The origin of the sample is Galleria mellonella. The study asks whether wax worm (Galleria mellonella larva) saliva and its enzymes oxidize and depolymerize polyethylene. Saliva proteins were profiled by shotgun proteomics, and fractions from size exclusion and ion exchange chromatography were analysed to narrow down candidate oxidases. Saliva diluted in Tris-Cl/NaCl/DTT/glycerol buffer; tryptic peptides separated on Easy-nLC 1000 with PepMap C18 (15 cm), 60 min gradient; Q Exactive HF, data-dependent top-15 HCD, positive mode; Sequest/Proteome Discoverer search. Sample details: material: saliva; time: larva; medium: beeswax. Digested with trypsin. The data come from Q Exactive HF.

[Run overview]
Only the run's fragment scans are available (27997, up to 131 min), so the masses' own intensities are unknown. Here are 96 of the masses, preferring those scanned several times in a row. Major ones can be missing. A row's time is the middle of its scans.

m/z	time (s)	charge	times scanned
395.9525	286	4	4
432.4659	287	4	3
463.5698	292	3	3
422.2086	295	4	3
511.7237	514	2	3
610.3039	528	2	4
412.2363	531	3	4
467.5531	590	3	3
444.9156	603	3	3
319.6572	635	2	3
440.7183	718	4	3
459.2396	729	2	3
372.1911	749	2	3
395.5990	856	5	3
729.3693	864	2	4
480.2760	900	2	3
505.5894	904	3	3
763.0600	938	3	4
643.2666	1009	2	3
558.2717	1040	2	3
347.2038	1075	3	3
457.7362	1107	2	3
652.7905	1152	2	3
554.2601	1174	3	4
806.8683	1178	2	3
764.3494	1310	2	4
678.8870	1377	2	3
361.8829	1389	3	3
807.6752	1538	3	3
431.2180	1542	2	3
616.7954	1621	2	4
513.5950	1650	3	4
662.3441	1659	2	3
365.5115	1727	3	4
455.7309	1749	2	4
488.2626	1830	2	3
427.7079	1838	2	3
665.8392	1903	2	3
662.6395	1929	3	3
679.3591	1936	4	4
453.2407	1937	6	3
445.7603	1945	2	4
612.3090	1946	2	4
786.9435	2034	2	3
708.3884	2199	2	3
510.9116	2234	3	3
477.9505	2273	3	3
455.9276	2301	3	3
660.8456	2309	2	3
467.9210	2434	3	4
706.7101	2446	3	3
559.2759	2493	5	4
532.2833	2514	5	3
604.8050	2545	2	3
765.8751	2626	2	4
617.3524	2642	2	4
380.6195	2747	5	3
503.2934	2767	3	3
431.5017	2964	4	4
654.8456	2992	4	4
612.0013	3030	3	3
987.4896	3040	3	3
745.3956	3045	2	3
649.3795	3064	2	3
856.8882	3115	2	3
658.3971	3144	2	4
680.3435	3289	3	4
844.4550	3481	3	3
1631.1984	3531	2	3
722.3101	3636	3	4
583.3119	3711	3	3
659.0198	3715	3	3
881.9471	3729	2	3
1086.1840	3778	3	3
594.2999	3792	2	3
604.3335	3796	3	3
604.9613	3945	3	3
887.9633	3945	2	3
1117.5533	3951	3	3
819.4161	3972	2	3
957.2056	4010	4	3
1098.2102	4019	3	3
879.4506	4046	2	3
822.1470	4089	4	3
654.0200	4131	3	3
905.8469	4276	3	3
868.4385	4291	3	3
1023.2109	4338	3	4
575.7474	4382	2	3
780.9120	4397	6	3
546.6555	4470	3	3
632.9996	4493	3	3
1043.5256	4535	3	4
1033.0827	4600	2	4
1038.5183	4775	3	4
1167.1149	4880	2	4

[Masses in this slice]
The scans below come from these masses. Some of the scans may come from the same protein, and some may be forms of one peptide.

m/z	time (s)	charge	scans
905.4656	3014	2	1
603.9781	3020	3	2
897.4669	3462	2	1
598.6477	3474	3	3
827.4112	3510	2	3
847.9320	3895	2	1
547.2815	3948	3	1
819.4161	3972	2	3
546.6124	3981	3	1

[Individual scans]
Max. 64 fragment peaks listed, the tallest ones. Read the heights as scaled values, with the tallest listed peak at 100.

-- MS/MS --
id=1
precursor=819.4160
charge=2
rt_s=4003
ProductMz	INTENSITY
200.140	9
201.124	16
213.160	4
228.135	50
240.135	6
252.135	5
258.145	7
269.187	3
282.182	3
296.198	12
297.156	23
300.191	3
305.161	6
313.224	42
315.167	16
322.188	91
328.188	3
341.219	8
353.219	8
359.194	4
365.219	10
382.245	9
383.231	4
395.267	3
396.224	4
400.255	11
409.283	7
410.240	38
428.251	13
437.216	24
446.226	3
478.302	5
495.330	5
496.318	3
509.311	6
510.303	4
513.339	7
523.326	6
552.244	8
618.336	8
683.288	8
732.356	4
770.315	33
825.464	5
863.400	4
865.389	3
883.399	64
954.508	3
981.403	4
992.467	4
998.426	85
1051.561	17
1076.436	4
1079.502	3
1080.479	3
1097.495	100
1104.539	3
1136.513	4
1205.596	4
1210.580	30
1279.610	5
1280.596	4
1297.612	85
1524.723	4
Possible sequences: {"LGGISIVDLSMDDFR": 0.99}
Source protein: Chitinase-like protein EN03 isoform X1 (LOC113519442, A0A6J1X3D8)
Matched peaks:
y2 322.188
y3 437.216
y4 552.244
y5 683.288
y6 770.315
y7 883.399
y8 998.426
y9 1097.495
y10 1210.580
y11 1297.612
b3 228.135
b4 341.219
b5 428.251
y2-NH3 305.161
y7-H2O 865.389
y8-NH3 981.403
y11-H2O 1279.610
y11-NH3 1280.596
b5-H2O 410.240
b6-H2O 523.326
a3 200.140
a4 313.224
a5 400.255
int IS 201.124
int IV 213.160
int GIS-H2O 240.135
int GIS 258.145
int SIV-H2O 282.182
int SIV 300.191
int GGIS 315.167
int IVD 328.188

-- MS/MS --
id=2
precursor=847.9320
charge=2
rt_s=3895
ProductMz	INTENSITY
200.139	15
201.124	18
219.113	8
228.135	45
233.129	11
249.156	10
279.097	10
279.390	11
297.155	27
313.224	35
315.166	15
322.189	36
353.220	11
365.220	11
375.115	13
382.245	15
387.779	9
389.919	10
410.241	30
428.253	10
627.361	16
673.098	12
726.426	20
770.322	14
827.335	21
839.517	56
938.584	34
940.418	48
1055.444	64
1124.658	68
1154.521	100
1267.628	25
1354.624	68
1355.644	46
Possible sequences: {"LGGISIVDLSM(cam)DDFR": 0.30, "LGGISIVDLSMDD(cam)FR": 0.20, "LGGISIVDLSMD(cam)DFR": 0.20}
These differ only in where the modification sits.
Source protein: Chitinase-like protein EN03 isoform X1 (LOC113519442, A0A6J1X3D8), if the peptide is right
Matched peaks under the best match:
y2 322.189
y6 827.335
y7 940.418
y8 1055.444
y9 1154.521
y11 1354.624
b3 228.135
b5 428.253
b5-H2O 410.241
b13-H2O 1355.644
a3 200.139
int IS 201.124
int GGIS 315.166

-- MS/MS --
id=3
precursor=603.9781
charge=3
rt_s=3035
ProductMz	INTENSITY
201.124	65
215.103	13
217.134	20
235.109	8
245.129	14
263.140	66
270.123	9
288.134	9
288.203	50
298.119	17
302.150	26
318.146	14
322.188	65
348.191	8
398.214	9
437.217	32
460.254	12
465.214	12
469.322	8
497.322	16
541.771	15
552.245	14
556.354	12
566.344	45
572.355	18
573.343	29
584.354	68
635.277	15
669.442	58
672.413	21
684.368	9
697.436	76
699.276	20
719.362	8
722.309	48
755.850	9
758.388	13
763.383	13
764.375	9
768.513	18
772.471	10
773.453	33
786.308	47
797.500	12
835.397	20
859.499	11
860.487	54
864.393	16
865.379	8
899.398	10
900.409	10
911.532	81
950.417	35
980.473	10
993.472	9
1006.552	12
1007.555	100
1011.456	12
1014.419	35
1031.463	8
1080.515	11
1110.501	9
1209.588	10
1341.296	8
Against scan 1, this peptide measures about 172.10 Da heavier. Recurring here: scan 1's y2, y3 and y4.
Possible sequences: {"RLGGISIVDLSM(ox)DDFR": 0.99}
Source protein: Chitinase-like protein EN03 isoform X1 (LOC113519442, A0A6J1X3D8)
Matched peaks:
y2 322.188
y3 437.217
y4 552.245
y5 699.276
y6 786.308
y7 899.398
y8 1014.419
b5 497.322
b6 584.354
b7 697.436
b9 911.532
y5-CH4SO 635.277
y6-CH4SO 722.309
y7-CH4SO 835.397
y8-CH4SO 950.417
b6-H2O 566.344
a5 469.322
a6 556.354
a7 669.442
y7 13C 900.409

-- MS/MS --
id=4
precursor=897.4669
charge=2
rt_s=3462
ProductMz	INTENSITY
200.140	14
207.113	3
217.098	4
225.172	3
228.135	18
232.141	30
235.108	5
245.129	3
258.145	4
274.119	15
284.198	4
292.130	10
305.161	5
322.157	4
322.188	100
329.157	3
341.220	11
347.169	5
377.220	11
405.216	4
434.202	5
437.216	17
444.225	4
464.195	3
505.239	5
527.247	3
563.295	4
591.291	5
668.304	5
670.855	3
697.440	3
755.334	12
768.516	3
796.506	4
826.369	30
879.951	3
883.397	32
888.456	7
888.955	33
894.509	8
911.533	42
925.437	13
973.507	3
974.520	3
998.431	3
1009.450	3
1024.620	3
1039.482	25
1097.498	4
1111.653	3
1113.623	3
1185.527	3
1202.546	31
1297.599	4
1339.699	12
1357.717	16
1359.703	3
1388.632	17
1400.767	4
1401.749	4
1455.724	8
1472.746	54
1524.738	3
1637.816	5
Relative to scan 3, this peptide measures about 15.99 Da lighter. The peaks in common include that scan's b7, b9, y2 and y3. Shifted by that mass: scan 3's y7 to 883.397, y8 to 998.431.
Possible sequences: {"RLGGISIVDLSMDDFR": 0.99}
Source protein: Chitinase-like protein EN03 isoform X1 (LOC113519442, A0A6J1X3D8)
Matched peaks:
y2 322.188
y3 437.216
y7 883.397
y8 998.431
y9 1097.498
y11 1297.599
y14 1524.738
y15 1637.816
b7 697.440
b8 796.506
b9 911.533
b10 1024.620
b11 1111.653
b13 1357.717
b14 1472.746
y2-NH3 305.161
b9-NH3 894.509
b13-H2O 1339.699
b13-NH3(2+) 670.855
b14-NH3 1455.724
a8 768.516
prec-H2O(2+) 888.456
prec-NH3(2+) 888.955
int LGG 228.135
int GIS 258.145
int LGGI 341.220
Probably mixed in: FSGLWYNVASYASDGR (2+, m/z 896.92): y2 232.141, b2 235.108, b3 292.130, y3 347.169, b4 405.216, y4 434.202, y5 505.239, b5 591.291, y6 668.304, y7 755.334, y8 826.369, y9 925.437, y10 1039.482, y11 1202.546, y12 1388.632

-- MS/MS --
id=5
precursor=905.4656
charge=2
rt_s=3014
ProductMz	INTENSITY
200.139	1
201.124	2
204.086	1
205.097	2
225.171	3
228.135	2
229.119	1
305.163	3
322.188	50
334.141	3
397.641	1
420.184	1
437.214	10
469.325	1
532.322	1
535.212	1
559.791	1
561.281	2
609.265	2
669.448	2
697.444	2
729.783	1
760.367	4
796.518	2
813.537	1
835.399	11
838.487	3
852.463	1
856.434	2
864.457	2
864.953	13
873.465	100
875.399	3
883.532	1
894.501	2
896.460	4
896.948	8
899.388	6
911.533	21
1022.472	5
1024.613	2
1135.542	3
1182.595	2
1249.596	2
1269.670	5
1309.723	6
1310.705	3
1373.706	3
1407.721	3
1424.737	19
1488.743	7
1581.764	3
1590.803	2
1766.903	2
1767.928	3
Same neutral mass as scan 3, at another charge and at about the same time. The peaks in common include scan 3's b7, b9, y2, y3 and y7.
Possible sequences: {"RLGGISIVDLSM(ox)DDFR": 0.90}
Source protein: Chitinase-like protein EN03 isoform X1 (LOC113519442, A0A6J1X3D8)
Matched peaks:
y2 322.188
y3 437.214
y7 899.388
b7 697.444
b8 796.518
b9 911.533
b10 1024.613
b13 1373.706
b14 1488.743
y2-NH3 305.163
y3-NH3 420.184
y4-NH3 535.212
y7-CH4SO 835.399
b9-NH3 894.501
b14-CH4SO 1424.737
a9 883.532
prec-CH4SO(2+) 873.465
prec-H2O(2+) 896.460
prec-NH3(2+) 896.948
int LGG 228.135

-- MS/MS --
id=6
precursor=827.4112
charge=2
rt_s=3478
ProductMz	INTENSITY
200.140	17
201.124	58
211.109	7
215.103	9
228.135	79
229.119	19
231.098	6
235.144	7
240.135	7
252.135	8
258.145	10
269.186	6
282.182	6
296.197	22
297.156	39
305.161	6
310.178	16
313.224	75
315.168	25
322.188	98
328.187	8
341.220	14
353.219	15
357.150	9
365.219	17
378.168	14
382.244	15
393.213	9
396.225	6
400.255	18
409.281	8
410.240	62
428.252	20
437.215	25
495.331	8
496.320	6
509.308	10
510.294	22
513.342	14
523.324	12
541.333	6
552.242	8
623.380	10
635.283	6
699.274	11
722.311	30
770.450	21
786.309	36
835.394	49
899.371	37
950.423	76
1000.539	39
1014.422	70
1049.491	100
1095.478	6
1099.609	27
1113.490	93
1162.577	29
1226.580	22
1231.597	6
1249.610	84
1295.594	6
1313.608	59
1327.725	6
Relative to scan 1, this peptide measures about 15.99 Da heavier. The peaks in common include that scan's b3, b4, b5, y2, y3 and y4. Shifted by that mass: that scan's y5 to 699.274, y6 to 786.309, y8 to 1014.422, y9 to 1113.490, y10 to 1226.580.
Possible sequences: {"LGGISIVDLSM(ox)DDFR": 0.99}
Source protein: Chitinase-like protein EN03 isoform X1 (LOC113519442, A0A6J1X3D8)
Matched peaks:
y2 322.188
y3 437.215
y4 552.242
y5 699.274
y6 786.309
y8 1014.422
y9 1113.490
y10 1226.580
y11 1313.608
b3 228.135
b4 341.220
b5 428.252
b6 541.333
y2-NH3 305.161
y5-CH4SO 635.283
y6-CH4SO 722.311
y7-CH4SO 835.394
y8-CH4SO 950.423
y9-CH4SO 1049.491
y9-H2O 1095.478
y10-CH4SO 1162.577
y11-CH4SO 1249.610
y11-H2O 1295.594
b5-H2O 410.240
b6-H2O 523.324
a3 200.140
a4 313.224
a5 400.255
a6 513.342
int GIS-H2O 240.135
int GIS 258.145
int GGIS 315.168
int IVD 328.187

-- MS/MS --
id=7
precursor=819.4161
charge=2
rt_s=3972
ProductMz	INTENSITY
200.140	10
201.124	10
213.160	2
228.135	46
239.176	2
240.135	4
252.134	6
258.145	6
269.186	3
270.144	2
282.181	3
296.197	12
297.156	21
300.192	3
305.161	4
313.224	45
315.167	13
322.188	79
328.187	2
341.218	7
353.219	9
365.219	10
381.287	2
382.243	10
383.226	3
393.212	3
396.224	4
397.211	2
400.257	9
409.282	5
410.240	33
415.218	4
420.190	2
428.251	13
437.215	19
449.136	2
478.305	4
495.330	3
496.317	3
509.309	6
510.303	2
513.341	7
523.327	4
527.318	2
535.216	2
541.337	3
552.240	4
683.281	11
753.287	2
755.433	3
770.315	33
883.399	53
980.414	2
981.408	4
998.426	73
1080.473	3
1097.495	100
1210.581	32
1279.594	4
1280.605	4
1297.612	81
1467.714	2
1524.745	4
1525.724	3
The same precursor as scan 1. Recurring here: scan 1's y4, y5, y6, y7, y8, y9, y10 and y11.
Possible sequences: {"LGGISIVDLSMDDFR": 0.99}
Source protein: Chitinase-like protein EN03 isoform X1 (LOC113519442, A0A6J1X3D8)
Matched peaks:
y2 322.188
y3 437.215
y4 552.240
y5 683.281
y6 770.315
y7 883.399
y8 998.426
y9 1097.495
y10 1210.581
y11 1297.612
y13 1467.714
y14 1524.745
b3 228.135
b4 341.218
b5 428.251
b6 541.337
b8 755.433
y2-NH3 305.161
y3-NH3 420.190
y4-NH3 535.216
y6-NH3 753.287
y8-H2O 980.414
y8-NH3 981.408
y9-NH3 1080.473
y11-H2O 1279.594
b5-H2O 410.240
b6-H2O 523.327
a3 200.140
a4 313.224
a5 400.257
a6 513.341
int IS 201.124
int IV 213.160
int GIS-H2O 240.135
int GIS 258.145
int SIV-H2O 282.181
int SIV 300.192
int GGIS 315.167
int IVD 328.187
int SIVD 415.218
int SMDD 449.136
y11-H2O 13C 1280.605

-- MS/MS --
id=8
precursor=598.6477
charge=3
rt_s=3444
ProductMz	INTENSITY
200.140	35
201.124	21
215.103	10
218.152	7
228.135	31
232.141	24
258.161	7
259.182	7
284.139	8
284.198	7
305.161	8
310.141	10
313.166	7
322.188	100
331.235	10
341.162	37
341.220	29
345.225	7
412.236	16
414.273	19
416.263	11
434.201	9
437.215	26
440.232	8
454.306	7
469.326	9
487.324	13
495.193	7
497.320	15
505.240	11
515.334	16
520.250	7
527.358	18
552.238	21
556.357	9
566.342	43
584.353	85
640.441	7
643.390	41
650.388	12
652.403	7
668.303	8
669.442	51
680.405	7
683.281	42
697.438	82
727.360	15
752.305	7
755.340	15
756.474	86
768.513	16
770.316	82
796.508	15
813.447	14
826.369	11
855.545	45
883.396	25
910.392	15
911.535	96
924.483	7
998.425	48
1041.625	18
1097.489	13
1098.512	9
The same neutral mass as scan 4, in a different charge state and at about the same time. Shared peaks include scan 4's b7, b8, b9, y2, y3, y7, y8 and y9.
Possible sequences: {"RLGGISIVDLSMDDFR": 0.99}
Source protein: Chitinase-like protein EN03 isoform X1 (LOC113519442, A0A6J1X3D8)
Matched peaks:
y2 322.188
y3 437.215
y4 552.238
y5 683.281
y6 770.316
y7 883.396
y8 998.425
y9 1097.489
b5 497.320
b6 584.353
b7 697.438
b8 796.508
b9 911.535
y2-NH3 305.161
y6-H2O 752.305
b6-H2O 566.342
b7-NH3 680.405
a5 469.326
a6 556.357
a7 669.442
a8 768.513
int IS 201.124
int VD 215.103
int LGG 228.135
int LGGI 341.220

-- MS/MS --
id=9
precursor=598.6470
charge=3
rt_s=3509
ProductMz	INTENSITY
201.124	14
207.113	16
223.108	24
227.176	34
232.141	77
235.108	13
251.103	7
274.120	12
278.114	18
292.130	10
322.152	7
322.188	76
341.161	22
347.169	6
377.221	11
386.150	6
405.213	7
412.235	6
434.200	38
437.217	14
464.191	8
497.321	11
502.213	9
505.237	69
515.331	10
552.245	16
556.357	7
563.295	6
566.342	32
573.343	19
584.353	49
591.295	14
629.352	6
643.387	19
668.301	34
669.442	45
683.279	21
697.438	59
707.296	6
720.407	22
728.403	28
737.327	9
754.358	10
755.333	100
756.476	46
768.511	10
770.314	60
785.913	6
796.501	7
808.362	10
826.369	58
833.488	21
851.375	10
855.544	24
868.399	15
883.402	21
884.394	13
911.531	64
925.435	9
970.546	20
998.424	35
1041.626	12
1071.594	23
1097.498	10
The same neutral mass as scan 4, at another charge. Recurring here: that scan's b7, b8, b9, y2, y3, y7, y8 and y9.
Possible sequences: {"RLGGISIVDLSMDDFR": 0.99}
Source protein: Chitinase-like protein EN03 isoform X1 (LOC113519442, A0A6J1X3D8)
Matched peaks:
y2 322.188
y3 437.217
y4 552.245
y5 683.279
y6 770.314
y7 883.402
y8 998.424
y9 1097.498
b5 497.321
b6 584.353
b7 697.438
b8 796.501
b9 911.531
y14-NH3(2+) 754.358
b6-H2O 566.342
a6 556.357
a7 669.442
a8 768.511
Probably mixed in: FSGLWYNVASYASDGR (3+, m/z 598.28): y2 232.141, b2 235.108, b3 292.130, y3 347.169, b4 405.213, y4 434.200, y5 505.237, b5 591.295, y6 668.301, y7 755.333, y8 826.369, b7 868.399, y9 925.435

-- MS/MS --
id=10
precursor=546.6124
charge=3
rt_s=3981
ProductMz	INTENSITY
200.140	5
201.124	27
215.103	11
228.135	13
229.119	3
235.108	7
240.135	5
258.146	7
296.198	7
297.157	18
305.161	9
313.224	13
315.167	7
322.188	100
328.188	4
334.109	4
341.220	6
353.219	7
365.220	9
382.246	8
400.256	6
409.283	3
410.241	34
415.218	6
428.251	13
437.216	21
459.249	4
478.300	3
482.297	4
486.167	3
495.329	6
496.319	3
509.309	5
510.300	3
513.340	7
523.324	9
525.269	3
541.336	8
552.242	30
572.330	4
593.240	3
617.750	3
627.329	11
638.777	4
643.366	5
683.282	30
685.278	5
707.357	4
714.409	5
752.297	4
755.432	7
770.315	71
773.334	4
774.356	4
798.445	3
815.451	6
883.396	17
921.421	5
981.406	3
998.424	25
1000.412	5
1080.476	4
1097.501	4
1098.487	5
The same neutral mass as scan 1, at another charge and at about the same time. The peaks in common include scan 1's y2, y3, y4, y5, y6, y7, y8 and y9.
Possible sequences: {"LGGISIVDLSMDDFR": 0.99}
Source protein: Chitinase-like protein EN03 isoform X1 (LOC113519442, A0A6J1X3D8)
Matched peaks:
y2 322.188
y3 437.216
y4 552.242
y5 683.282
y6 770.315
y7 883.396
y8 998.424
y9 1097.501
b3 228.135
b4 341.220
b5 428.251
b6 541.336
b8 755.432
y2-NH3 305.161
y8-NH3 981.406
y9-NH3 1080.476
b5-H2O 410.241
b6-H2O 523.324
a3 200.140
a4 313.224
a5 400.256
a6 513.340
int IS 201.124
int VD 215.103
int DL 229.119
int GIS-H2O 240.135
int GIS 258.146
int GGIS 315.167
int IVD 328.188
int SMD 334.109
int SIVD 415.218

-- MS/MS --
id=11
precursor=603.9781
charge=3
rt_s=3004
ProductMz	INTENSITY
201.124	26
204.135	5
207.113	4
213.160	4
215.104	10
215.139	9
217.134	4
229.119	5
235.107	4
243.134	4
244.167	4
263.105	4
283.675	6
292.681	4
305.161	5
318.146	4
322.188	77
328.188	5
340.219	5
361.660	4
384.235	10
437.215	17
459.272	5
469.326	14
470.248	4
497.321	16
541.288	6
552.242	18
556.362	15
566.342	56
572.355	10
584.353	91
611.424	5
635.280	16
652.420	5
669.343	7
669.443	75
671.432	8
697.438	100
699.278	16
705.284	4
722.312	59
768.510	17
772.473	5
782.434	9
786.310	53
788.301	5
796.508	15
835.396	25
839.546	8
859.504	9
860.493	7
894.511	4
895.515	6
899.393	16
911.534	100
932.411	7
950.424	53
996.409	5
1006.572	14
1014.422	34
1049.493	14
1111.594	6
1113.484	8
Same precursor as scan 3. Shared peaks include that scan's b9, y2, y3, y4, y5, y6, y7 and y8.
Possible sequences: {"RLGGISIVDLSM(ox)DDFR": 0.99}
Source protein: Chitinase-like protein EN03 isoform X1 (LOC113519442, A0A6J1X3D8)
Matched peaks:
y2 322.188
y3 437.215
y4 552.242
y5 699.278
y6 786.310
y7 899.393
y8 1014.422
y9 1113.484
b4 384.235
b5 497.321
b6 584.353
b6(2+) 292.681
b7 697.438
b8 796.508
b9 911.534
y2-NH3 305.161
y5-CH4SO 635.280
y6-CH4SO 722.312
y7-CH4SO 835.396
y8-CH4SO 950.424
y8-H2O 996.409
y9-CH4SO 1049.493
b6-H2O 566.342
b6-H2O(2+) 283.675
b7-H2O(2+) 340.219
b9-NH3 894.511
a5 469.326
a6 556.362
a7 669.443
a8 768.510
int IS 201.124
int IV 213.160
int VD 215.104
int DL 229.119
int DF-CO 235.107
int DF 263.105
int IVD 328.188

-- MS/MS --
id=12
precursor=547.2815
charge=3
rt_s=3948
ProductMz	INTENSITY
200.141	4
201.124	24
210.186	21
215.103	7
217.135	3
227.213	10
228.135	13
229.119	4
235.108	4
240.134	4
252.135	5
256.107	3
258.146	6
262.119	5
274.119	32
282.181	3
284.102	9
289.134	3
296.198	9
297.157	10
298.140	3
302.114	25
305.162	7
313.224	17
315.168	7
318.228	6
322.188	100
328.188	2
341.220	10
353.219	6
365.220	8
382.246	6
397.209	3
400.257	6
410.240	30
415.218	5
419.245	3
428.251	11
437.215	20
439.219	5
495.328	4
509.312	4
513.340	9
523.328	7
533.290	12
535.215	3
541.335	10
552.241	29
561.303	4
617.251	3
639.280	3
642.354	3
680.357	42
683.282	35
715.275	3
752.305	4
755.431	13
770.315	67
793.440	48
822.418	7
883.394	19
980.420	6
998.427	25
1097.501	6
Possible sequences: {"LGGISIVDLSMDDFR via the M+2 peak": 0.99}
Source protein: Chitinase-like protein EN03 isoform X1 (LOC113519442, A0A6J1X3D8)
Matched peaks:
y2 322.188
y3 437.215
y4 552.241
y5 683.282
y6 770.315
y7 883.394
y8 998.427
y9 1097.501
b3 228.135
b4 341.220
b5 428.251
b6 541.335
b8 755.431
y2-NH3 305.162
y4-NH3 535.215
y6-H2O 752.305
y8-H2O 980.420
b5-H2O 410.240
b6-H2O 523.328
a3 200.141
a4 313.224
a5 400.257
a6 513.340
int IS 201.124
int VD 215.103
int DL 229.119
int GIS-H2O 240.134
int GIS 258.146
int GGIS 315.168
int IVD 328.188
int SIVD 415.218

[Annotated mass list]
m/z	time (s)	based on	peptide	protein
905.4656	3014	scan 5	RLGGISIVDLSM(ox)DDFR	Chitinase-like protein EN03 isoform X1 (A0A6J1X3D8)
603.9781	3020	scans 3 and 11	RLGGISIVDLSM(ox)DDFR	Chitinase-like protein EN03 isoform X1 (A0A6J1X3D8)
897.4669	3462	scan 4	RLGGISIVDLSMDDFR	Chitinase-like protein EN03 isoform X1 (A0A6J1X3D8)
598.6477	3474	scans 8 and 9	RLGGISIVDLSMDDFR	Chitinase-like protein EN03 isoform X1 (A0A6J1X3D8)
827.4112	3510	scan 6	LGGISIVDLSM(ox)DDFR	Chitinase-like protein EN03 isoform X1 (A0A6J1X3D8)
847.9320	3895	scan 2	LGGISIVDLSM(cam)DDFR (only a guess)	Chitinase-like protein EN03 isoform X1 (A0A6J1X3D8), if the peptide is right
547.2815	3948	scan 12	LGGISIVDLSMDDFR via the M+2 peak	Chitinase-like protein EN03 isoform X1 (A0A6J1X3D8)
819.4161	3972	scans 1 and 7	LGGISIVDLSMDDFR	Chitinase-like protein EN03 isoform X1 (A0A6J1X3D8)
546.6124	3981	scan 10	LGGISIVDLSMDDFR	Chitinase-like protein EN03 isoform X1 (A0A6J1X3D8)

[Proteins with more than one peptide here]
- Scans 1, 3, 4, 5, 6, 7, 8, 9, 10, 11 and 12: 2 peptides of Chitinase-like protein EN03 isoform X1 (LOC113519442, A0A6J1X3D8). These scans cover residues 409-424 of its 443 residues. Scan 2 may belong here too.